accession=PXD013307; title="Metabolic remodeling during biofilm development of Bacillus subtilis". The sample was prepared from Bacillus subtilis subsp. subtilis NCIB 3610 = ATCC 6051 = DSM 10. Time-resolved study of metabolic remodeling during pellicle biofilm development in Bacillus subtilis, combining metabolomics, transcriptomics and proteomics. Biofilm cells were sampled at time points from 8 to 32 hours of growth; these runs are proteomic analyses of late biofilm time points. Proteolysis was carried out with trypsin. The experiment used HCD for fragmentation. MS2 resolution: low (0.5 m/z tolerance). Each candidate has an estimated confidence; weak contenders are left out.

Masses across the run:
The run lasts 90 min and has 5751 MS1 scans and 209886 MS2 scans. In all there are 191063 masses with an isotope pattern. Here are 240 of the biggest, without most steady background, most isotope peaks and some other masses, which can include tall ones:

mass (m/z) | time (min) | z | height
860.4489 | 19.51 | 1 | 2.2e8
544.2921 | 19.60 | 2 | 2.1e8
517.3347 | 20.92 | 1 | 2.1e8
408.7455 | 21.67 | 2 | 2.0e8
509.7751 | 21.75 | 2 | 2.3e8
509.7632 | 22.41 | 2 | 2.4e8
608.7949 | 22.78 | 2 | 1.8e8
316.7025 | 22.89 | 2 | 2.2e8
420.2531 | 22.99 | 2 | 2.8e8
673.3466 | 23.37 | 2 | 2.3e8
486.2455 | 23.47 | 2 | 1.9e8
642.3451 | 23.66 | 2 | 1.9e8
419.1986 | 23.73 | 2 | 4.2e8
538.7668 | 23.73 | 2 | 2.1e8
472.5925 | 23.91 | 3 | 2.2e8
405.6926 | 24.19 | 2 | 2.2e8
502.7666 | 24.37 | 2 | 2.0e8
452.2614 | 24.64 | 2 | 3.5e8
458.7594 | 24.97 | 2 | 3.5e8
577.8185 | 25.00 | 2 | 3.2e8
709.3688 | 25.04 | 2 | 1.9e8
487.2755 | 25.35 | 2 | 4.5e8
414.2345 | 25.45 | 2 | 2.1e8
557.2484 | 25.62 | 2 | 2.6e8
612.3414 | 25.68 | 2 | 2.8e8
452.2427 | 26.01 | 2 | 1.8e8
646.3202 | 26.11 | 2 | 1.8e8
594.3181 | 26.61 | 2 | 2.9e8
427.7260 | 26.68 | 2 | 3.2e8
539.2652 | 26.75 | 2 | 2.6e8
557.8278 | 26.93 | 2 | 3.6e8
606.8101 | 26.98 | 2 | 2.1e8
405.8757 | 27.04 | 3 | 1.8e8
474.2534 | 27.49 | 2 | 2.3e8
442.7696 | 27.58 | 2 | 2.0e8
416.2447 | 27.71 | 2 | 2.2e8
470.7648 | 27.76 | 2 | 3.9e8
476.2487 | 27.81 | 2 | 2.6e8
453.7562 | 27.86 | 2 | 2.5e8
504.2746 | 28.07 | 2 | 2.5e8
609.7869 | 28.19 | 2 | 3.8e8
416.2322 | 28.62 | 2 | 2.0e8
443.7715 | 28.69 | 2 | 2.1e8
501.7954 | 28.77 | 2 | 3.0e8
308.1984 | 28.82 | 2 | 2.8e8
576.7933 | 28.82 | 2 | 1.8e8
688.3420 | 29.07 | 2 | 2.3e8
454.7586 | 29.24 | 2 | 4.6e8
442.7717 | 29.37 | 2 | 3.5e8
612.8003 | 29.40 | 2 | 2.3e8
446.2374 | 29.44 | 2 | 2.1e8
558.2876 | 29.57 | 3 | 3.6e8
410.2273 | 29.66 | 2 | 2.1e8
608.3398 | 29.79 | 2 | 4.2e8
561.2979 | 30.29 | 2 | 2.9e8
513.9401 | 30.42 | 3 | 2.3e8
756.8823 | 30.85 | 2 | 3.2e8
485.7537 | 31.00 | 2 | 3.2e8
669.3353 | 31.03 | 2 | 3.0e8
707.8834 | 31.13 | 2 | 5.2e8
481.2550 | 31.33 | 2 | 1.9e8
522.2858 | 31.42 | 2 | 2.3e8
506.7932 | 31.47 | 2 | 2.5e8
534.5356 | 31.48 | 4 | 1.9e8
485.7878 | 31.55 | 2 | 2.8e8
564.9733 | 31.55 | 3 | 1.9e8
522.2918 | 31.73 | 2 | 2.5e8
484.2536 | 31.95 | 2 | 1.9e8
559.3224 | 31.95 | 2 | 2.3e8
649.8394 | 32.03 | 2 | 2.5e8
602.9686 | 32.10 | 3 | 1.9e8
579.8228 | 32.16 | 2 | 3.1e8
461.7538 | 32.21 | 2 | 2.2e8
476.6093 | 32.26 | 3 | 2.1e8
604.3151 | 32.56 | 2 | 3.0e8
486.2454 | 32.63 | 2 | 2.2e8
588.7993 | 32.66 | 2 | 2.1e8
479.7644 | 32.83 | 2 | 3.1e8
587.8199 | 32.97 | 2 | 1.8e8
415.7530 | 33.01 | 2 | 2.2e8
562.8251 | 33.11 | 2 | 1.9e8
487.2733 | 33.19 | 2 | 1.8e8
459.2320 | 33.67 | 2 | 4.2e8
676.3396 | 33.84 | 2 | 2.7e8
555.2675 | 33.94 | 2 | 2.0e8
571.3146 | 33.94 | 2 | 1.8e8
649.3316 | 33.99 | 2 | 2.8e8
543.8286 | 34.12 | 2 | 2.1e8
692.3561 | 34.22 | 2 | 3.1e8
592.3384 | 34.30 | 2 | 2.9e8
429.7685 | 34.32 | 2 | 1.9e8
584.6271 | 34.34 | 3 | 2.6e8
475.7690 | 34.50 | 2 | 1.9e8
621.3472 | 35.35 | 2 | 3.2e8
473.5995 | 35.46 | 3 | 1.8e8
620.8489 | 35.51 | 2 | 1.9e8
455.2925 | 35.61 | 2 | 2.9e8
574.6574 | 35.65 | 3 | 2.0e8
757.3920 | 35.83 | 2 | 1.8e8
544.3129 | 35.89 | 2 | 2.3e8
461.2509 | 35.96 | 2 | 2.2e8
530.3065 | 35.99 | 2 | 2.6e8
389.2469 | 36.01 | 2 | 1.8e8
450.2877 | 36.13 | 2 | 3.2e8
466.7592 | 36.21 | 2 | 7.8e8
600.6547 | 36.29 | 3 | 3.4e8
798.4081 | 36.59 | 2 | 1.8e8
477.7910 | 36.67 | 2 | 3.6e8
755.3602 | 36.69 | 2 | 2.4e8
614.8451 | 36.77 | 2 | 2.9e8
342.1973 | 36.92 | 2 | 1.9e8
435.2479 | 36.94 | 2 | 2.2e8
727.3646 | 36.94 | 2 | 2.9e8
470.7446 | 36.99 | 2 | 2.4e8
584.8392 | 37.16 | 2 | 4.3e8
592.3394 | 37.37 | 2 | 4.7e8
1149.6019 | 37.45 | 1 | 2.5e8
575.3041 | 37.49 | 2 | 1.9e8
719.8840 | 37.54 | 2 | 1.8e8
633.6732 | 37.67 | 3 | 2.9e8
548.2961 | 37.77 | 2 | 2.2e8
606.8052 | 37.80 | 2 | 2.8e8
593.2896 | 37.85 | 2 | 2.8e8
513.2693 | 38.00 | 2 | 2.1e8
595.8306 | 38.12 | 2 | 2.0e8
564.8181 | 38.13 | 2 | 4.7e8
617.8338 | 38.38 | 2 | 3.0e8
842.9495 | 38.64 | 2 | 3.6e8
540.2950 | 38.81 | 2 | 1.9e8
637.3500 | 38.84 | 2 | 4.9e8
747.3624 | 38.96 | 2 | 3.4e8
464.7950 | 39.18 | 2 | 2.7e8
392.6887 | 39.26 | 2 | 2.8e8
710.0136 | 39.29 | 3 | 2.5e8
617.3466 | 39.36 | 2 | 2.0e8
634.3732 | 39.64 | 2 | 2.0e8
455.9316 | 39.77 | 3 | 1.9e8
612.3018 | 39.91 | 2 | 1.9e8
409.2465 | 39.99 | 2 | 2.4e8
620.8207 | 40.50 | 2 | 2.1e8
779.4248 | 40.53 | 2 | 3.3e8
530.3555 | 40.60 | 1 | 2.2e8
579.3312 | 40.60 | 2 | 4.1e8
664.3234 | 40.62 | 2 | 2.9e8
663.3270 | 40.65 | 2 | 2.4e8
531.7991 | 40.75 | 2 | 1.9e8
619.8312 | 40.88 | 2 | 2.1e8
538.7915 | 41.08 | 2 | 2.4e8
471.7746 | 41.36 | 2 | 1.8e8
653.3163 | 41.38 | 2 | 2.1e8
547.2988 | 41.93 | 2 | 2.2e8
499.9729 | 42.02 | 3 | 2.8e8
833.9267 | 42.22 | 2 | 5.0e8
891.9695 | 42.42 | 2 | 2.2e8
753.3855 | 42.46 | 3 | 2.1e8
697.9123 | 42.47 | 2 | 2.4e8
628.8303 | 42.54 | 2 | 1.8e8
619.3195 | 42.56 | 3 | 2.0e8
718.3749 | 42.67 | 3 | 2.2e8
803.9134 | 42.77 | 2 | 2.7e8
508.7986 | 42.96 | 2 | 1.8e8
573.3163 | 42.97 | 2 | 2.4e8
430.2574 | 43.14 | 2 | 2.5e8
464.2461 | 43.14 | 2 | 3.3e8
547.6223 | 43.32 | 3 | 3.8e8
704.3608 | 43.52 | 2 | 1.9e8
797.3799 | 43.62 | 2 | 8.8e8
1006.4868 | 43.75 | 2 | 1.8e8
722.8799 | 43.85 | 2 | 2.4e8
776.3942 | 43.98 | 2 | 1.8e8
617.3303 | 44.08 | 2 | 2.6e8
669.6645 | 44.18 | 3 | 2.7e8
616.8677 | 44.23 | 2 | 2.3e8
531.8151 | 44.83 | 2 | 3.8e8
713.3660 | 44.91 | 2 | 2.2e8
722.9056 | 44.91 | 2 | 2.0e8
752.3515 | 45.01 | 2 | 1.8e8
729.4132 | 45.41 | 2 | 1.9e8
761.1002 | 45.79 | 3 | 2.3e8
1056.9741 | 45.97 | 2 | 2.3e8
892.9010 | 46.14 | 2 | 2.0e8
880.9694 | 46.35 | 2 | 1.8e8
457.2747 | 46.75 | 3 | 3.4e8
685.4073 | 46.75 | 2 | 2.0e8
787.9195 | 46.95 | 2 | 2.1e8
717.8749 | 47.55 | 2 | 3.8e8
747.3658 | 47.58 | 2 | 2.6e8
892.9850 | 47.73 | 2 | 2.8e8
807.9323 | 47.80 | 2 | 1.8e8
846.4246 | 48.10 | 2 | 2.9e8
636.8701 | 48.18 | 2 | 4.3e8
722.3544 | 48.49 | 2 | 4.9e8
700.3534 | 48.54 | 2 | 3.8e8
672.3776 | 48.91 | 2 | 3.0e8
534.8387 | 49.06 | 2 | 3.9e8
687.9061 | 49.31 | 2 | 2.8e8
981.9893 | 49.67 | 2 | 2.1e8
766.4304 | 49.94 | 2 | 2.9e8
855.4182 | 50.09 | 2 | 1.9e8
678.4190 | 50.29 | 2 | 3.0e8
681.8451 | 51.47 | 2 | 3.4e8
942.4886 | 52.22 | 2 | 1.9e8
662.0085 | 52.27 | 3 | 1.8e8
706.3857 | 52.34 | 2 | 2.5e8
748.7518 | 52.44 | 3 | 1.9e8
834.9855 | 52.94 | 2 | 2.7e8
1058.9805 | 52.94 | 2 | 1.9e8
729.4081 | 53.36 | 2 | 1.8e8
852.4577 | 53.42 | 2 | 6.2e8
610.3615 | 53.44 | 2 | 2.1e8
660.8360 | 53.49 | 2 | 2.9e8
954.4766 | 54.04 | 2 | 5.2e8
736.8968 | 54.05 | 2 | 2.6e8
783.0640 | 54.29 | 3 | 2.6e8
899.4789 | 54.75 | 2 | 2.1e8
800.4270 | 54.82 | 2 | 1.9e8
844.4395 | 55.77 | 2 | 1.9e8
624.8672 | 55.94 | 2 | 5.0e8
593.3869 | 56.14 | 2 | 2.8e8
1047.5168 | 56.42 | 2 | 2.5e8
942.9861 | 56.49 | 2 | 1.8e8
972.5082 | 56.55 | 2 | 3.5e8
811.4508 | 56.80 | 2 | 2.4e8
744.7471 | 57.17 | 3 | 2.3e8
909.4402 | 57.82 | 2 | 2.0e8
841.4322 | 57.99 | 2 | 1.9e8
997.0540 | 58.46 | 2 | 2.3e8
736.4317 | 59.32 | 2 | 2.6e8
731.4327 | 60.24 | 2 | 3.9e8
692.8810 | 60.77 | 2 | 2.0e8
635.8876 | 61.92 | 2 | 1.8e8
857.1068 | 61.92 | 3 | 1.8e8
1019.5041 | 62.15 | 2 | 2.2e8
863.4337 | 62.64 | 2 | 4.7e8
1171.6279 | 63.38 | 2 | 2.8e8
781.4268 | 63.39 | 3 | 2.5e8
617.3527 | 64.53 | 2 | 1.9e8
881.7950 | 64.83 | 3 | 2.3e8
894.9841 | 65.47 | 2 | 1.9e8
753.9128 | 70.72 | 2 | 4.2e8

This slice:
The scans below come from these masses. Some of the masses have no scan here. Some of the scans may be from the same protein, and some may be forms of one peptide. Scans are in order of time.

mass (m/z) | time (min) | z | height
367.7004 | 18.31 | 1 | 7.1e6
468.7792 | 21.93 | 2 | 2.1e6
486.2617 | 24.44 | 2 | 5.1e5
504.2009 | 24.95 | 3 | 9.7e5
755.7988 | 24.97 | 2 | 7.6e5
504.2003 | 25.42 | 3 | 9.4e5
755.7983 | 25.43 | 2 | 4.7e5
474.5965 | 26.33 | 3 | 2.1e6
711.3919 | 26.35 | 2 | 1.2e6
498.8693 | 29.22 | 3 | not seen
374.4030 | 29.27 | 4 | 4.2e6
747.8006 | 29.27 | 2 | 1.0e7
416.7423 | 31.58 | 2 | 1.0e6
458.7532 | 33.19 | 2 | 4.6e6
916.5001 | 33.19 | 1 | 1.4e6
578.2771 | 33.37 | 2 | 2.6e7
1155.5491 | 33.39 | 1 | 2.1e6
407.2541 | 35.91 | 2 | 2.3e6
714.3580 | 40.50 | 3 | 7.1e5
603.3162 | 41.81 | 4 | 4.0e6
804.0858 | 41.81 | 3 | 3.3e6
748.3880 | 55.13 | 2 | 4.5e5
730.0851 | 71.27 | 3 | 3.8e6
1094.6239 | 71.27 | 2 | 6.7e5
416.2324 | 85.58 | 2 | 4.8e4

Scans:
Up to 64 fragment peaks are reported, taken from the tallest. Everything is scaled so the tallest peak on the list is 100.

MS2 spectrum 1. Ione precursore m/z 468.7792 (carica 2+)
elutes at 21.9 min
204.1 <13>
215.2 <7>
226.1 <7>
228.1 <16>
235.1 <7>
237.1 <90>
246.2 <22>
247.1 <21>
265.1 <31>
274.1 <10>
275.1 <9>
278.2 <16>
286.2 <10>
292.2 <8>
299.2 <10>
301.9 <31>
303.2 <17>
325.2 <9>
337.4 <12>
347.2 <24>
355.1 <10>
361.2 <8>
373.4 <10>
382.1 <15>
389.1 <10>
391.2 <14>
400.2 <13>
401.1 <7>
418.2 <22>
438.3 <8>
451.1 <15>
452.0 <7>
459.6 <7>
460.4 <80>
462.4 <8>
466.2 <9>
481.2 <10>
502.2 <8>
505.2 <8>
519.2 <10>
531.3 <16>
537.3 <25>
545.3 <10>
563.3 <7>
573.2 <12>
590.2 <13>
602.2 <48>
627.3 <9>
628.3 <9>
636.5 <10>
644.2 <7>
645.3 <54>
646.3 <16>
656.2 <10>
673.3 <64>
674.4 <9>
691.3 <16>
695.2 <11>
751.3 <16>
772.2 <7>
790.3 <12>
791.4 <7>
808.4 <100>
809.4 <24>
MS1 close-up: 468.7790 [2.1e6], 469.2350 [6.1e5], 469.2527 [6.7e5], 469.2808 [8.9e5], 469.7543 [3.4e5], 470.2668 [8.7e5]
Suggested sequence: KYNLATVK, 99%
From: UPF0699 transmembrane protein YdbS (ydbS, P96615)
Identified fragments:
ion	m/z
y2-H2O	228.1
y2	246.2
b2-H2O	274.1
b2	292.2
y3	347.2
b3-NH3	389.1
y4-H2O	400.2
y4	418.2
precursor-H2O 2+	459.6
b4-NH3	502.2
b4	519.2
y5	531.3
b5-NH3	573.2
b5	590.2
y6-H2O	627.3
y6-NH3	628.3
y6	645.3
y6 isotope	646.3
b6-H2O	673.3
b6-H2O isotope	674.4
b6	691.3
b7-H2O	772.2
b7	790.3
y7	808.4
y7 isotope	809.4

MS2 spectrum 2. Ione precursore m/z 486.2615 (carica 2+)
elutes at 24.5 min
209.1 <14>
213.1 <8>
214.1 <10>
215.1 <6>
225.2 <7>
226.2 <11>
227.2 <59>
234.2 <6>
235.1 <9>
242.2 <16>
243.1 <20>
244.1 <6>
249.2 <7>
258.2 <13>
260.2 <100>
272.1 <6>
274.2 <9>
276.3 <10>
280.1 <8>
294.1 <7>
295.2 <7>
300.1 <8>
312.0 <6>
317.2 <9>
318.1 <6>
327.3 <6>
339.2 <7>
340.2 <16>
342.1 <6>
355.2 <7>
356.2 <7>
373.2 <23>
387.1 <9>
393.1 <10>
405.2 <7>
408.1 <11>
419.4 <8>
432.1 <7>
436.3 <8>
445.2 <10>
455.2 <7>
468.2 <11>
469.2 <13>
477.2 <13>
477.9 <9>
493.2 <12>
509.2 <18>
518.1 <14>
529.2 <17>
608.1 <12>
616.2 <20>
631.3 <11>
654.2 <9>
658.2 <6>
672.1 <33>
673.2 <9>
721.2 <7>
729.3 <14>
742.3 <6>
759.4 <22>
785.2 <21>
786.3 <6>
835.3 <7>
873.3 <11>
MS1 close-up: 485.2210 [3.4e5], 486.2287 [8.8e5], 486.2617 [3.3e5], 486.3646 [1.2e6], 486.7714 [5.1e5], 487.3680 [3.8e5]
Suggested sequence: NQISPDGLK, 99%
From: UPF0699 transmembrane protein YdbS (ydbS, P96615)
Identified fragments:
ion	m/z
y2-H2O	242.2
b2	243.1
y2	260.2
y3-NH3	300.1
y3	317.2
b3-NH3	339.2
y4	432.1
precursor-H2O 2+	477.2
y5	529.2
y6	616.2
y7	729.3

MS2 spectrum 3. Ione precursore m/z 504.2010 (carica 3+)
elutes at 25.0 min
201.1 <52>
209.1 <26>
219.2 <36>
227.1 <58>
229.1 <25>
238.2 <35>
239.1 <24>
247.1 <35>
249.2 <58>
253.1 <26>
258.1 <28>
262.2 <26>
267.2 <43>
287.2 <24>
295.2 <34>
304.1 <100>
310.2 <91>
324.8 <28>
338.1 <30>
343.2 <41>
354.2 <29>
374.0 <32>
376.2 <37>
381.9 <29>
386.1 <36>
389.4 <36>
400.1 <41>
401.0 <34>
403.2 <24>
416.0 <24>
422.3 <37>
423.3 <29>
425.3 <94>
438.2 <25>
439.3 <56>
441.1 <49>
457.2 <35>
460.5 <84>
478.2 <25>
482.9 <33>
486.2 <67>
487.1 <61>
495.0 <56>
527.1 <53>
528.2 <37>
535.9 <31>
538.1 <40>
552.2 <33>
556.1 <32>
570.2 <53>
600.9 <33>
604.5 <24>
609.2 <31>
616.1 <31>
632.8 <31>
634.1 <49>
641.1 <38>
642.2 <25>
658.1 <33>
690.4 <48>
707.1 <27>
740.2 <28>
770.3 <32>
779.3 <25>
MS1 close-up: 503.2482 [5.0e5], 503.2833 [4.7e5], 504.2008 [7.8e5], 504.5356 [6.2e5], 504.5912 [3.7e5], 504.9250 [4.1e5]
Suggested sequence: MDGHDIAHEMM(ox)AH, 80%; alternatively MDGHDIAHEM(ox)MAH, 20%
From: Probable metal-binding protein YrpE (yrpE, O05410)
Identified fragments (first sequence):
ion	m/z
y2-H2O	209.1
y2	227.1
b2-H2O	229.1
b2	247.1
y4 2+	253.1
y6 3+	258.1
b3	304.1
y3	374.0
y6 2+	386.1
y10 3+	403.2
b8 2+	439.3
b4	441.1
y8 2+	478.2
y9 2+	535.9
b5	556.1
y10 2+	604.5
y11 2+	632.8
y5	634.1
y12 2+	690.4
b7	740.2

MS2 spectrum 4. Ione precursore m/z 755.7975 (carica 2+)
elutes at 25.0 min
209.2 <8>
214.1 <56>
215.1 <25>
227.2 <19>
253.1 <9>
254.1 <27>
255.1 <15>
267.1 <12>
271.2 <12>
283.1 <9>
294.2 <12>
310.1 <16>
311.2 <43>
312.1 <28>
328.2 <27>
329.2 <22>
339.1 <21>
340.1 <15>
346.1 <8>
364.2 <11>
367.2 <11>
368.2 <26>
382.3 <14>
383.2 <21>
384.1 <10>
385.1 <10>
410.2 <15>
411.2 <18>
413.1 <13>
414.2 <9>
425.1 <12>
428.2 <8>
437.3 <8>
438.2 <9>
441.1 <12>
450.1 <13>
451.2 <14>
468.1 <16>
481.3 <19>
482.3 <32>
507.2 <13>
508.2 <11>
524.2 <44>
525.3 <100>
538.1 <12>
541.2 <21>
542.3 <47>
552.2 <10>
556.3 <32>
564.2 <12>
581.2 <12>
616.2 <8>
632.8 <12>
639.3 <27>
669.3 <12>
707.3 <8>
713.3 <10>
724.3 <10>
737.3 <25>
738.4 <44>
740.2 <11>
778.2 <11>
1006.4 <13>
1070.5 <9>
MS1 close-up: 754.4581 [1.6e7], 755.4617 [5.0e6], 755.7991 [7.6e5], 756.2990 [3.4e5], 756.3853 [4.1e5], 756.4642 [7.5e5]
Suggested sequence: MDGHDIAHEMM(ox)AH, 50%; alternatively MDGHDIAHEM(ox)MAH, 40%
From: Probable metal-binding protein YrpE (yrpE, O05410)
Identified fragments (first sequence):
ion	m/z
y2-H2O	209.2
y2	227.2
a4	413.1
b4	441.1
b5-H2O	538.1
b5	556.3
y5-H2O	616.2
y11 2+	632.8
b6	669.3
b7	740.2
b9	1006.4
y9	1070.5

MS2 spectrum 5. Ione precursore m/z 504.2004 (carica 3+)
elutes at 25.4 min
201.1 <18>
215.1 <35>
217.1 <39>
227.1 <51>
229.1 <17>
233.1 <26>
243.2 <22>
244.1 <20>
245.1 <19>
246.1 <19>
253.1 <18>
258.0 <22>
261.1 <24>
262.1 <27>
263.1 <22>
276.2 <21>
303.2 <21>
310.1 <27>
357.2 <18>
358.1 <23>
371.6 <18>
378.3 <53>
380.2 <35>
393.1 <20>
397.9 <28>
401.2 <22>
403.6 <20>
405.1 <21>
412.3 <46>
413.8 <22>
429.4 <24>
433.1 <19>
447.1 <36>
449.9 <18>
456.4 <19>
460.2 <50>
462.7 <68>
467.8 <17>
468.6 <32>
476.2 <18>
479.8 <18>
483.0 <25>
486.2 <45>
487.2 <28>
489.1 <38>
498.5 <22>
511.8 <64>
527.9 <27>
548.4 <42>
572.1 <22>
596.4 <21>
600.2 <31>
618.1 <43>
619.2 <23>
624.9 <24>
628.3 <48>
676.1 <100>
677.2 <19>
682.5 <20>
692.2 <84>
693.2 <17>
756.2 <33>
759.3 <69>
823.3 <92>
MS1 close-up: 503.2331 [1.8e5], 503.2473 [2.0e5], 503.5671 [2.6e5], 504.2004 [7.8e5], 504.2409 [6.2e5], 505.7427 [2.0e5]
Suggested sequence: M(ox)DGHDIAHEMMAH, 99%
From: Probable metal-binding protein YrpE (yrpE, O05410)
Identified fragments:
ion	m/z
y2	227.1
b4 2+	229.1
y3	358.1
y6 2+	378.3
y7 2+	413.8
b8 2+	447.1
y4	489.1
b9 2+	511.8
y9 2+	527.9
b5	572.1
y10 2+	596.4
y5	618.1
y5 isotope	619.2
y11 2+	624.9
y12 2+	682.5
b7	756.2

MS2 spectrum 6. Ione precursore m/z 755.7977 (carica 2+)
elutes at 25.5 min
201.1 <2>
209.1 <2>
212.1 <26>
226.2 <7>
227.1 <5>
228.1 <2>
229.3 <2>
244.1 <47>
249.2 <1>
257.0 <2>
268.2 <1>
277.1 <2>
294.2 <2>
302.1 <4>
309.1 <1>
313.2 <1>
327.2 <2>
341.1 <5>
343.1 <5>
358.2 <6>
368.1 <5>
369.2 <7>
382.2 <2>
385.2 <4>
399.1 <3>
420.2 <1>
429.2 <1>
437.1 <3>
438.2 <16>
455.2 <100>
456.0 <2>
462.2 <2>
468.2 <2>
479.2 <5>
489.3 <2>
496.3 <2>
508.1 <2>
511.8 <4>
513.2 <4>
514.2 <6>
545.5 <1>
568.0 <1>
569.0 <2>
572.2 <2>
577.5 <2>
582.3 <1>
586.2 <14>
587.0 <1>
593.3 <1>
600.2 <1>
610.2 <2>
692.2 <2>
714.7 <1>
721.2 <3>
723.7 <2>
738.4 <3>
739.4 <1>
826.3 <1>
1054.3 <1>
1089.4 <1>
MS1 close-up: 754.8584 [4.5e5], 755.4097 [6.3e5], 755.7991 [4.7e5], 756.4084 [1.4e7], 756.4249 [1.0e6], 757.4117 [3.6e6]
The same neutral mass as scan 5, at another charge and at about the same time. The peaks in common include that scan's b5, y3 and y4.
Suggested sequence: M(ox)DGHDIAHEMMAH, 90%
From: Probable metal-binding protein YrpE (yrpE, O05410)
Identified fragments:
ion	m/z
y2-H2O	209.1
b3-H2O	302.1
y3-NH3	341.1
y3	358.2
b8-H2O 2+	438.2
y4	489.3
b5	572.2
b7-H2O	738.4
b7-H2O isotope	739.4

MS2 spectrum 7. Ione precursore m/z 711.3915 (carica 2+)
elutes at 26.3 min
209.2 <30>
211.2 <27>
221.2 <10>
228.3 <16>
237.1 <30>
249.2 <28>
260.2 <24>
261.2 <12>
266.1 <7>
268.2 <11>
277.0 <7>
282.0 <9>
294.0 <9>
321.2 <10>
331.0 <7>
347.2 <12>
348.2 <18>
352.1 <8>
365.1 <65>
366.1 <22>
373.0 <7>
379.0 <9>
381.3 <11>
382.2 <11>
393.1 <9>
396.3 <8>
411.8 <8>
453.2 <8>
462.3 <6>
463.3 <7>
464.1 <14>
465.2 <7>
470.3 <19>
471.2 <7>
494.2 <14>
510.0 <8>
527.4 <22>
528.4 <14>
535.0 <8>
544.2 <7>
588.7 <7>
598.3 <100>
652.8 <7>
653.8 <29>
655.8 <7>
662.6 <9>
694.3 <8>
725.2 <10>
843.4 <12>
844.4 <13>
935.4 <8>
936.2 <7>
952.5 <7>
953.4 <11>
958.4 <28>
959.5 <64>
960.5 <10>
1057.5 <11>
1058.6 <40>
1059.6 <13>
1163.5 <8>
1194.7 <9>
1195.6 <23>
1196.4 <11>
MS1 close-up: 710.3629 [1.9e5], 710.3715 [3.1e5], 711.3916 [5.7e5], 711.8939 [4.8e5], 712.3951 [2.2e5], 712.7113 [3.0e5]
Suggested sequence: VQHVDTSQGPLLK, 99%
From: UPF0699 transmembrane protein YdbS (ydbS, P96615)
Identified fragments:
ion	m/z
b2-NH3	211.2
b2	228.3
y2	260.2
b3-H2O	347.2
b3-NH3	348.2
b3	365.1
b3 isotope	366.1
y3	373.0
y4-NH3	453.2
b4	464.1
y4	470.3
y4 isotope	471.2
y5	527.4
y11 2+	598.3
y12-H2O 2+	652.8
y8	843.4
b9-NH3	935.4
b9	952.5
y9	958.4
y10	1057.5
y11	1194.7

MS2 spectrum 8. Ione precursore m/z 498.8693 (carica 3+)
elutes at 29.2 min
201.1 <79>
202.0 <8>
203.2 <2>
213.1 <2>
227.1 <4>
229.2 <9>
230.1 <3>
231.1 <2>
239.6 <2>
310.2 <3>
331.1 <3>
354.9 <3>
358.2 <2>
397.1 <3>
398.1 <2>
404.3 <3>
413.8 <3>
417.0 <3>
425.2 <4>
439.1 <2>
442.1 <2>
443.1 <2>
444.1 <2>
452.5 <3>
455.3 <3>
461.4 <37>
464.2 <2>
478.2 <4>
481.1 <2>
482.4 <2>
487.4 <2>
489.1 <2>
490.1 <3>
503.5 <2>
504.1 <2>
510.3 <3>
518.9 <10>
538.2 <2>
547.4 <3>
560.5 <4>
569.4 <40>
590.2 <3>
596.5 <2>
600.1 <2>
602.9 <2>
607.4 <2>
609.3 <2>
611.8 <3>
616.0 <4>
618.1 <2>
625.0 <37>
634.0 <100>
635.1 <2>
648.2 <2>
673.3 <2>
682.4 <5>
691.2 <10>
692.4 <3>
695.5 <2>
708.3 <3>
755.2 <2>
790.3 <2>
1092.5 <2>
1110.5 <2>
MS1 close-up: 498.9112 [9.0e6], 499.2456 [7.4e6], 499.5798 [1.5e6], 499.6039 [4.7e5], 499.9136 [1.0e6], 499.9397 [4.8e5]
Relative to scan 5, the neutral mass is about 15.99 Da lighter. The peaks in common include scan 5's y2, y3, y4, y5, y7 2+, y10 2+, y11 2+ and y12 2+.
Suggested sequence: MDGHDIAHEMMAH, 99%
From: Probable metal-binding protein YrpE (yrpE, O05410)
Identified fragments:
ion	m/z
y2	227.1
b2-H2O	229.2
y3	358.2
y7 2+	413.8
y8-H2O 2+	461.4
y4	489.1
y9-H2O 2+	518.9
b10 2+	569.4
y10 2+	596.5
y5	618.1
y11 2+	625.0
y12 2+	682.4
y6	755.2

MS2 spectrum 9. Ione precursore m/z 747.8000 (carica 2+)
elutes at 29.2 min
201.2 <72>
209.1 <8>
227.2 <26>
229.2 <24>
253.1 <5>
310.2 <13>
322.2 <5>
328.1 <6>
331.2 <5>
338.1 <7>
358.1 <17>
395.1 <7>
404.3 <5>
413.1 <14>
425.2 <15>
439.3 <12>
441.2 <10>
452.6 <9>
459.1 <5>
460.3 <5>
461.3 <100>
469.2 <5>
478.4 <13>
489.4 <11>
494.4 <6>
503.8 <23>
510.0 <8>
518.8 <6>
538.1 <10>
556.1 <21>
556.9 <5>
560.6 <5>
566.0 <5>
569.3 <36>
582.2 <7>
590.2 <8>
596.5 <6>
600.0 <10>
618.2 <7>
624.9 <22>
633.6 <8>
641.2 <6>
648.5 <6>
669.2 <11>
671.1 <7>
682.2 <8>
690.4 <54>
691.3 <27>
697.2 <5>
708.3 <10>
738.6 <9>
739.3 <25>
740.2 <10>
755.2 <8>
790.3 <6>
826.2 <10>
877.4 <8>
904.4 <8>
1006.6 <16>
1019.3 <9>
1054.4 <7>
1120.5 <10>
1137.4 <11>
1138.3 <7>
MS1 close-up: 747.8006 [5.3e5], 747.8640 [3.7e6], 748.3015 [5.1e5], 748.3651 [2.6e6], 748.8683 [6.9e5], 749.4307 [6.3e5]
Same neutral mass as scan 8, in a different charge state and at about the same time. Shared peaks include that scan's b10 2+, y2, y3, y5, y6, y10 2+, y11 2+ and y12 2+.
Suggested sequence: MDGHDIAHEMMAH, 99%
From: Probable metal-binding protein YrpE (yrpE, O05410)
Identified fragments:
ion	m/z
y2-H2O	209.1
y2	227.2
b2-H2O	229.2
y3	358.1
a4	413.1
b8 2+	439.3
b4	441.2
y8-H2O 2+	461.3
b9 2+	503.8
b5-H2O	538.1
b5	556.1
b5 isotope	556.9
b10 2+	569.3
y10 2+	596.5
y5	618.2
y11 2+	624.9
b6	669.2
y12 2+	682.2
precursor-H2O 2+	738.6
y6	755.2
y7	826.2
b8	877.4
y9	1054.4
b10	1137.4
b10 isotope	1138.3

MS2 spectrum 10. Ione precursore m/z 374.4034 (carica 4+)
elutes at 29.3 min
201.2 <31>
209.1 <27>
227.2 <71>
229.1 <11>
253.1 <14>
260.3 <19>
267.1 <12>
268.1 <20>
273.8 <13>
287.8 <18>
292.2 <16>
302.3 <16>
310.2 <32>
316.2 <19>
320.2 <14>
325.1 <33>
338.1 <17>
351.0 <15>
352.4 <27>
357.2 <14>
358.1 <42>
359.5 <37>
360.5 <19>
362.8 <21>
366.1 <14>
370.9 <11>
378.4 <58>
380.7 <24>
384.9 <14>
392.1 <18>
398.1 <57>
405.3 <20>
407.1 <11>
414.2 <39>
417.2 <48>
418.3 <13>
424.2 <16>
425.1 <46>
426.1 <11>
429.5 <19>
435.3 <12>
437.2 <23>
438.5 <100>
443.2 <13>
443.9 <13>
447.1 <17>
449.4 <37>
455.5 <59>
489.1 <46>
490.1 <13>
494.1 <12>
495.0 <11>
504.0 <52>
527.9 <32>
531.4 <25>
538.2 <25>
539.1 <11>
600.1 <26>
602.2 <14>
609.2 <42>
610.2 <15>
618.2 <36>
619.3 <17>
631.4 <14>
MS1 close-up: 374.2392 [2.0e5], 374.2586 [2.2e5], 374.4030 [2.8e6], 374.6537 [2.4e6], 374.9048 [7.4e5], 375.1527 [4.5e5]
Same neutral mass as scan 9, at another charge and at about the same time. Shared peaks include that scan's b9 2+, y2, y3 and y5.
Suggested sequence: MDGHDIAHEMMAH, 99%
From: Probable metal-binding protein YrpE (yrpE, O05410)
Identified fragments:
ion	m/z
y2	227.2
y3	358.1
b7 2+	370.9
y6 2+	378.4
y10 3+	398.1
y11 3+	417.2
y12 3+	455.5
y4	489.1
y4 isotope	490.1
b9 2+	504.0
y9 2+	527.9
b5-H2O	538.2
b5-H2O isotope	539.1
y5	618.2
y5 isotope	619.3

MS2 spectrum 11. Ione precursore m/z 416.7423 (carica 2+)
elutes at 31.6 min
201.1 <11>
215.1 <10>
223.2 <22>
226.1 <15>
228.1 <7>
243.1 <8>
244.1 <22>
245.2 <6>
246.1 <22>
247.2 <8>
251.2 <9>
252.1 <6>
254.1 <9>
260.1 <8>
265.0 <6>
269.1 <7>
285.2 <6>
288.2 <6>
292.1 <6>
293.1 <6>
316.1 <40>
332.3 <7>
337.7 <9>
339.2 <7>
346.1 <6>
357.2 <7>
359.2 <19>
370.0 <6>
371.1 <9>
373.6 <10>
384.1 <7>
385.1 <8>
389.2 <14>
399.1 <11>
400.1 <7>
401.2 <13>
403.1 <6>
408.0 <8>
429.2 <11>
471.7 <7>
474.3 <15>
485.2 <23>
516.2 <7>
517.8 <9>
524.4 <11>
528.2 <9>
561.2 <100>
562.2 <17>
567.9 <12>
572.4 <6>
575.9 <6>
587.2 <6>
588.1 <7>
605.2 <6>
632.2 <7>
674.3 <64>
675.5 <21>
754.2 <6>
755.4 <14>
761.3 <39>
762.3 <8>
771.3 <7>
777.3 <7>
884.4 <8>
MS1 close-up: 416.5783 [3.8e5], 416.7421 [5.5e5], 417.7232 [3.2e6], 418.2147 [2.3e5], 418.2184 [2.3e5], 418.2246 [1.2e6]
Suggested sequence: ASISDIVK, 99%
From: Uncharacterized HTH-type transcriptional regulator YvdT (yvdT, O07001)
Identified fragments:
ion	m/z
y2-H2O	228.1
a3	244.1
y2	246.1
b3-H2O	254.1
y6 2+	337.7
y3 or b4	359.2
precursor-H2O 2+	408.0
y4	474.3
y5	561.2
y5 isotope	562.2
b6	587.2
y6	674.3
y7	761.3
y7 isotope	762.3

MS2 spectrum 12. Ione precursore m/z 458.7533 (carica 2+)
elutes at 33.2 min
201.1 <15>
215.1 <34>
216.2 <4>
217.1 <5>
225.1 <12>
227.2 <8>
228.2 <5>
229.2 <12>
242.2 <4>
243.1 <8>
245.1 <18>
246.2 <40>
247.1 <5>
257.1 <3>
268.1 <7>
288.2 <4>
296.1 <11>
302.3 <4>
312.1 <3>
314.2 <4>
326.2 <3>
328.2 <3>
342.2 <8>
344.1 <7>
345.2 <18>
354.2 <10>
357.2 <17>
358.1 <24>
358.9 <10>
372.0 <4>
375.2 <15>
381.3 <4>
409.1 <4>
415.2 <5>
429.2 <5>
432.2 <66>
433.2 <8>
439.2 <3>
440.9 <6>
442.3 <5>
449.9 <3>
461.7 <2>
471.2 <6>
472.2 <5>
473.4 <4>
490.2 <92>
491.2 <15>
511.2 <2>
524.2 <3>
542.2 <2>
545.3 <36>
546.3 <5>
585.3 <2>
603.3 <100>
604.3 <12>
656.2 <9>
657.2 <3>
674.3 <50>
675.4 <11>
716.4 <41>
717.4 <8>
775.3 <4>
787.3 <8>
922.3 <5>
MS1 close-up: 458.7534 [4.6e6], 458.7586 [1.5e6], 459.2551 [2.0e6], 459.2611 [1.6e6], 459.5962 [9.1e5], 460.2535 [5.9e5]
Suggested sequence: EALLDEVK, 99%
From: Probable metal-binding protein YrpE (yrpE, O05410)
Identified fragments:
ion	m/z
b2	201.1
y2-NH3	229.2
y2	246.2
b3-H2O	296.1
b3	314.2
y3-H2O	357.2
y3-NH3	358.1
y3	375.2
b4-H2O	409.1
y4	490.2
y4 isotope	491.2
b5-H2O	524.2
b5	542.2
y5-H2O	585.3
y5	603.3
y5 isotope	604.3
y6	716.4
y6 isotope	717.4

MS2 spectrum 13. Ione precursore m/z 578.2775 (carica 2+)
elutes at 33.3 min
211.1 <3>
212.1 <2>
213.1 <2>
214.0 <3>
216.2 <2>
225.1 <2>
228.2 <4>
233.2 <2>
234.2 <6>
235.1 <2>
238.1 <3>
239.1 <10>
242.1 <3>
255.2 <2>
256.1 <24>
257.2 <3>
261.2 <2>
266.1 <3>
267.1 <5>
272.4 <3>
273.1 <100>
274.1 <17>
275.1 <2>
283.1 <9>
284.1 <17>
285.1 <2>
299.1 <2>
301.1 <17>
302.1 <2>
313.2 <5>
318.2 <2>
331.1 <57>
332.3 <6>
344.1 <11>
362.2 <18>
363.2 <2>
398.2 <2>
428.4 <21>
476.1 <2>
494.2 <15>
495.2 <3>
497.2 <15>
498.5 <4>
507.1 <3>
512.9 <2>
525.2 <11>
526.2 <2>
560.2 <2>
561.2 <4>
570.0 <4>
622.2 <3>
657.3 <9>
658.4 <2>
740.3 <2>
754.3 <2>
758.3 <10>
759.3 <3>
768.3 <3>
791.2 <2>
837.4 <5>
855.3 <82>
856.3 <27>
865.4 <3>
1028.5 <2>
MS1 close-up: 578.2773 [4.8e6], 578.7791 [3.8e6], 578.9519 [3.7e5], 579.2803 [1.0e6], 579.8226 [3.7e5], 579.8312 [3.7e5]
Suggested sequence: NWPTYYPSK, 99%
From: Probable metal-binding protein YrpE (yrpE, O05410)
Identified fragments:
ion	m/z
y2-H2O	216.2
y2	234.2
a2	273.1
b2-H2O	283.1
b2-NH3	284.1
b2	301.1
y3-H2O	313.2
y3	331.1
b3	398.2
y7 2+	428.4
y4	494.2
y4 isotope	495.2
y5	657.3
y5 isotope	658.4
y6-H2O	740.3
y6	758.3
y6 isotope	759.3
y7-H2O	837.4
y7	855.3
y7 isotope	856.3

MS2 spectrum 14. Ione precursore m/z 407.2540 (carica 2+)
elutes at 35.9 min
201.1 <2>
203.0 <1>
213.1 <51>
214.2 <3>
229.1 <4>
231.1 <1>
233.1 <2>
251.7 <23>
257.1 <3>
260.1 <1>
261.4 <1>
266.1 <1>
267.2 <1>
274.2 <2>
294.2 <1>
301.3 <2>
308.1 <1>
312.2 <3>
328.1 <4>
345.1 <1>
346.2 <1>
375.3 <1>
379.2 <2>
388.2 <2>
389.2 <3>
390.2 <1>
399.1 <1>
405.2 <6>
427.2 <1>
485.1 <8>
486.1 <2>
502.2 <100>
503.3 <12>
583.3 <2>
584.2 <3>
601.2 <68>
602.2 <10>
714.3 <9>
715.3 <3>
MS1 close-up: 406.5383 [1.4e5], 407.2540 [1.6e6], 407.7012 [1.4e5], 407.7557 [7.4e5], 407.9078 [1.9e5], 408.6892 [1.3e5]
Suggested sequence: VIVPMVR, 99%
From: UPF0699 transmembrane protein YdbS (ydbS, P96615)
Identified fragments:
ion	m/z
b2	213.1
y4 2+	251.7
y2-NH3	257.1
y2	274.2
b3	312.2
y3	405.2
y4-NH3	485.1
y4-NH3 isotope	486.1
y4	502.2
y4 isotope	503.3
y5-NH3	584.2
y5	601.2
y5 isotope	602.2
y6	714.3
y6 isotope	715.3

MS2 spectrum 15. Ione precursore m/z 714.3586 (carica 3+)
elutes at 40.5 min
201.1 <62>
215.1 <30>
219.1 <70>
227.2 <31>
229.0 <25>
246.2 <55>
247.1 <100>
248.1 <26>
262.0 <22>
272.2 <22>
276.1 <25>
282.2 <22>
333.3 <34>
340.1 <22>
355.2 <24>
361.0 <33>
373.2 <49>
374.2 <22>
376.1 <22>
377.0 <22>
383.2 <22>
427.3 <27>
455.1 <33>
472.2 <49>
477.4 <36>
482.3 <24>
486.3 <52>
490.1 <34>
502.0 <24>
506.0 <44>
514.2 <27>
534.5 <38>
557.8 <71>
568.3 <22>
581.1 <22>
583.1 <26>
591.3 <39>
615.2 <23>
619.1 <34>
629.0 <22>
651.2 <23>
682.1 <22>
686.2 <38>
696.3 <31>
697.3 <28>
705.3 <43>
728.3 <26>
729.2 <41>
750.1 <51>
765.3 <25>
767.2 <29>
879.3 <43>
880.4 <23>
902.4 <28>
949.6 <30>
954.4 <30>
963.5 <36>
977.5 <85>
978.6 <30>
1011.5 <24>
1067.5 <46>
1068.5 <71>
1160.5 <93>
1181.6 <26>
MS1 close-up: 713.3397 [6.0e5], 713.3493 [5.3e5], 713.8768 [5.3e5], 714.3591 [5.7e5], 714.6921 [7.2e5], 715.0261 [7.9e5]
Suggested sequence: ISTAATVHSIPALEMEEADR, 90%
From: UPF0699 transmembrane protein YdbS (ydbS, P96615)
Identified fragments:
ion	m/z
b2	201.1
b4-H2O	355.2
y3	361.0
b4	373.2
b10-H2O 2+	482.3
y4	490.1
y10 2+	581.1
y5	619.1
b14 2+	696.3
y7	879.3
y7 isotope	880.4
y10	1160.5

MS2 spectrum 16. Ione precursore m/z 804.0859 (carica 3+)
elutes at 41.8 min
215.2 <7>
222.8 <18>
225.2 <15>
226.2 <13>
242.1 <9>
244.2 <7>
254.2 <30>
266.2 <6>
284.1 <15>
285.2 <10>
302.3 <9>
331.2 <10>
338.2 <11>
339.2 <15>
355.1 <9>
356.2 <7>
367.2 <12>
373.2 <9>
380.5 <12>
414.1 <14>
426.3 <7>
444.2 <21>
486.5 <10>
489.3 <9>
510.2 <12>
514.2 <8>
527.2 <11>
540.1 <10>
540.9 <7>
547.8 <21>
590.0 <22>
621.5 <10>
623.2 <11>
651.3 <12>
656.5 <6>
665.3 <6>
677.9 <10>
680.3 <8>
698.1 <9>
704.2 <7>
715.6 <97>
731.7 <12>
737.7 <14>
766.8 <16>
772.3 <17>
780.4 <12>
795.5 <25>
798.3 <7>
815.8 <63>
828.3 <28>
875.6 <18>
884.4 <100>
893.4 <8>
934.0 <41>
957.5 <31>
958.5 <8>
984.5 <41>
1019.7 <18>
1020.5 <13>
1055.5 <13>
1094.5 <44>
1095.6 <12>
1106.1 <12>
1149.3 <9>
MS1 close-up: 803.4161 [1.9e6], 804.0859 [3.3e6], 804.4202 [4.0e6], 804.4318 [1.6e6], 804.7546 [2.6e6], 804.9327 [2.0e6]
Suggested sequence: ISTAATVHSIPALEMEEADRLR, 99%
From: UPF0699 transmembrane protein YdbS (ydbS, P96615)
Identified fragments:
ion	m/z
y3 2+ or b5 2+	222.8
b3-H2O	284.1
b3	302.3
b4-H2O	355.1
b4	373.2
y6 2+	380.5
y3 or b5	444.2
y8 2+	510.2
b6-H2O	527.2
b11 2+	540.1
y17 3+	656.5
y18 3+	680.3
y12 2+	715.6
y20 3+	737.7
y13 2+	772.3
precursor-H2O 3+	798.3
y14 2+	815.8
y15 2+	884.4
y18 2+ or y8	1019.7
y19 2+	1055.5
y21 2+	1149.3

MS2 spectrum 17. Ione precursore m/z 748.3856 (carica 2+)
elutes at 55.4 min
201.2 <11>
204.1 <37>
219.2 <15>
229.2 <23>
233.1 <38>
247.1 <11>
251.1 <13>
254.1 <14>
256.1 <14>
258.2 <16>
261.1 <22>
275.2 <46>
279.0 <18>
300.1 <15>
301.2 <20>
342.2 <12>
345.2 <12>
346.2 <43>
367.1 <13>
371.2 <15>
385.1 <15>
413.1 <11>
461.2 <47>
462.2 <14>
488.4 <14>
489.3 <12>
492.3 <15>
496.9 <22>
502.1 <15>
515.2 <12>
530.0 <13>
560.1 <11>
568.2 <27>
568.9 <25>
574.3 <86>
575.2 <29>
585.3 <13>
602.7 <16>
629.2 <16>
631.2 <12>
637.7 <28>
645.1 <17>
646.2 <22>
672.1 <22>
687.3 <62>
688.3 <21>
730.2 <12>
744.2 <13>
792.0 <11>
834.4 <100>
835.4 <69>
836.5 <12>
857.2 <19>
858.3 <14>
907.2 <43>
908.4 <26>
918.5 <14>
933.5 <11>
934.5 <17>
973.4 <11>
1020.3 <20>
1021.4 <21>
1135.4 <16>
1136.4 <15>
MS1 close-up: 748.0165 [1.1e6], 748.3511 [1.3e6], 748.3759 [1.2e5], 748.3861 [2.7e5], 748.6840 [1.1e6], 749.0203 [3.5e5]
Suggested sequence: no peptide assigned

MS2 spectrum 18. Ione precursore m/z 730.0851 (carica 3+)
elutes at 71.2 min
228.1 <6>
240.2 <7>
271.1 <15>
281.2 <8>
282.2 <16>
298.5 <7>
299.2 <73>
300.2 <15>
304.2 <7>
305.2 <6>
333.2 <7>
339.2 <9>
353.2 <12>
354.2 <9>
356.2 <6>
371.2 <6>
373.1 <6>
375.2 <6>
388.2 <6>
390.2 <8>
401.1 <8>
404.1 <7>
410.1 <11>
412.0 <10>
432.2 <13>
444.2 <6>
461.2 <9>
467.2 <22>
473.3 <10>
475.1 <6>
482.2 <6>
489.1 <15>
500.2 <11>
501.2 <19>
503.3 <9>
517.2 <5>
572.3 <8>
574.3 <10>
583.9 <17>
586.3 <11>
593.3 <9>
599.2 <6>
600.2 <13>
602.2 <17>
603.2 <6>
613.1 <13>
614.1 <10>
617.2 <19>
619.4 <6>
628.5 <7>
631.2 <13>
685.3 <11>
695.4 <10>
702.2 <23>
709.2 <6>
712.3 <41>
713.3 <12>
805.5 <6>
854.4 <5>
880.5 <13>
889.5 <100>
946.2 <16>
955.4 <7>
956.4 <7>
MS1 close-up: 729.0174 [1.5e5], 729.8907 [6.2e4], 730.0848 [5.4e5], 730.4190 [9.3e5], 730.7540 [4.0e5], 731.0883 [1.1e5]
Suggested sequence: NALIPAIAENLLTHTLDQIK, 90%
From: Uncharacterized HTH-type transcriptional regulator YvdT (yvdT, O07001)
Identified fragments:
ion	m/z
a3	271.1
b3-H2O	281.2
b3-NH3	282.2
b3	299.2
y3	388.2
y4	503.3
y16 3+	593.3
y7	854.4
y16 2+	889.5
y8	955.4

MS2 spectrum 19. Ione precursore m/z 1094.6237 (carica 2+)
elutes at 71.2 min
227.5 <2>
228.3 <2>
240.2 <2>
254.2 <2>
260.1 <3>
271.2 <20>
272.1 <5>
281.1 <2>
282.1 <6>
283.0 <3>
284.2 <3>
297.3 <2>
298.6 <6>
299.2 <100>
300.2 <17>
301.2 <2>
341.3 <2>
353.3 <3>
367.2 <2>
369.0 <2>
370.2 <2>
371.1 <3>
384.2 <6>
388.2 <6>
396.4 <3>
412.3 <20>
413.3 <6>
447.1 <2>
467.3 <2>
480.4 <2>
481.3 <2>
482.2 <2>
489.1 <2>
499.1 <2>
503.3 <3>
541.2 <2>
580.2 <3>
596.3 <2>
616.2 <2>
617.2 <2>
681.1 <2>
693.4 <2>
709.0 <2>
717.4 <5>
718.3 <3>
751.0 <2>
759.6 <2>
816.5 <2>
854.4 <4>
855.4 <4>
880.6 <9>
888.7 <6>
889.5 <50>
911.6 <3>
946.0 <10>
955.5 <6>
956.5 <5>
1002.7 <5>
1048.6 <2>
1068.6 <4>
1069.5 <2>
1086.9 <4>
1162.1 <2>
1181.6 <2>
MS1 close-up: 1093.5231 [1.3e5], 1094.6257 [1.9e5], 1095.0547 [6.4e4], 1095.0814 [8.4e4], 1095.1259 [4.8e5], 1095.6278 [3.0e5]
Same neutral mass as scan 18, in a different charge state and at about the same time. The peaks in common include that scan's b3, y3, y4, y7 and y8.
Suggested sequence: NALIPAIAENLLTHTLDQIK, 99%
From: Uncharacterized HTH-type transcriptional regulator YvdT (yvdT, O07001)
Identified fragments:
ion	m/z
y2	260.1
a3	271.2
b3-H2O	281.1
b3-NH3	282.1
b3	299.2
y3-NH3	371.1
a4	384.2
y3	388.2
b4	412.3
b4 isotope	413.3
a5	481.3
y4	503.3
b7	693.4
y6	717.4
y6 isotope	718.3
y7	854.4
y17 2+	946.0
y8	955.5
y9	1068.6
y9 isotope	1069.5
y10	1181.6

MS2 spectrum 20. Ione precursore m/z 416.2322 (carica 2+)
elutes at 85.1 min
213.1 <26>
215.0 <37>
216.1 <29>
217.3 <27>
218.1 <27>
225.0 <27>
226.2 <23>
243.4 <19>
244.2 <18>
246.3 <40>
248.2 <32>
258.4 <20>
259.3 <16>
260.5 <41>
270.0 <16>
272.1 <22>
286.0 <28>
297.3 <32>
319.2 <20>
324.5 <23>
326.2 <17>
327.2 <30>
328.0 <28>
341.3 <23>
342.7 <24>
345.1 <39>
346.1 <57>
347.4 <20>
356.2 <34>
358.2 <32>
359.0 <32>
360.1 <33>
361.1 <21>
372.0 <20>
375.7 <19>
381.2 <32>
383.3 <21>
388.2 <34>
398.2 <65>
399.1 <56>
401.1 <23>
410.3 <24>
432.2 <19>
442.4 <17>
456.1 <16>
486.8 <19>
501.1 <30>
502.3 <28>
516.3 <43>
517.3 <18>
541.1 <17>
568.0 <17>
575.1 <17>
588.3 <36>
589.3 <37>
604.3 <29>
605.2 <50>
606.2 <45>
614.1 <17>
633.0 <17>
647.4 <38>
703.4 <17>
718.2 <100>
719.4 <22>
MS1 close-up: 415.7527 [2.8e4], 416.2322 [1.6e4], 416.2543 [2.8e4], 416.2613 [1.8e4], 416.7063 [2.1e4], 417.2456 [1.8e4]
Suggested sequence: no reliable match

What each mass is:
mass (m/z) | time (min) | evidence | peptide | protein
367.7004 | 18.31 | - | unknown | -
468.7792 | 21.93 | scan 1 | KYNLATVK | ydbS
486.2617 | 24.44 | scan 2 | NQISPDGLK | ydbS
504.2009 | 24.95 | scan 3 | MDGHDIAHEMM(ox)AH (site uncertain) | yrpE
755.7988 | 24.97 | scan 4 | MDGHDIAHEMM(ox)AH (site uncertain) | yrpE
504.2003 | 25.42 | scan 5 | M(ox)DGHDIAHEMMAH | yrpE
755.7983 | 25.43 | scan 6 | M(ox)DGHDIAHEMMAH | yrpE
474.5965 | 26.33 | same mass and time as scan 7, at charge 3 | VQHVDTSQGPLLK | ydbS
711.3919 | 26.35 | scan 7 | VQHVDTSQGPLLK | ydbS
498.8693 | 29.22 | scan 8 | MDGHDIAHEMMAH | yrpE
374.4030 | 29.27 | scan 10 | MDGHDIAHEMMAH | yrpE
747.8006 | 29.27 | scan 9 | MDGHDIAHEMMAH | yrpE
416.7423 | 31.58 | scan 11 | ASISDIVK | yvdT
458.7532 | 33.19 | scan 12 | EALLDEVK | yrpE
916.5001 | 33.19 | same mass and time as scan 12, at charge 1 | EALLDEVK | yrpE
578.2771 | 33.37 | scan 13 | NWPTYYPSK | yrpE
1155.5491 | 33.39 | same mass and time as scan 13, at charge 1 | NWPTYYPSK | yrpE
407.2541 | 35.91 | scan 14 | VIVPMVR | ydbS
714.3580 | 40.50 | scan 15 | ISTAATVHSIPALEMEEADR | ydbS
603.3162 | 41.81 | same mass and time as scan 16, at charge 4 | ISTAATVHSIPALEMEEADRLR | ydbS
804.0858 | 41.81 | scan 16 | ISTAATVHSIPALEMEEADRLR | ydbS
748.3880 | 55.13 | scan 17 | unknown | -
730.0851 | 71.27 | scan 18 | NALIPAIAENLLTHTLDQIK | yvdT
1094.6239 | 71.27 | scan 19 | NALIPAIAENLLTHTLDQIK | yvdT
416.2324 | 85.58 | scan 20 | unknown | -

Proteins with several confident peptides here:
- Scans 1, 2, 7, 14, 15 and 16: 6 peptides of UPF0699 transmembrane protein YdbS (ydbS, P96615). These scans cover residues 7-15 and 96-145 of its 159 residues.
- Scans 3, 4, 5, 6, 8, 9, 10, 12 and 13: 3 peptides of Probable metal-binding protein YrpE (yrpE, O05410). These scans cover residues 222-251 of its 251 residues.
- Scans 11, 18 and 19: 2 peptides of Uncharacterized HTH-type transcriptional regulator YvdT (yvdT, O07001). These scans cover residues 28-35 and 52-71 of its 194 residues.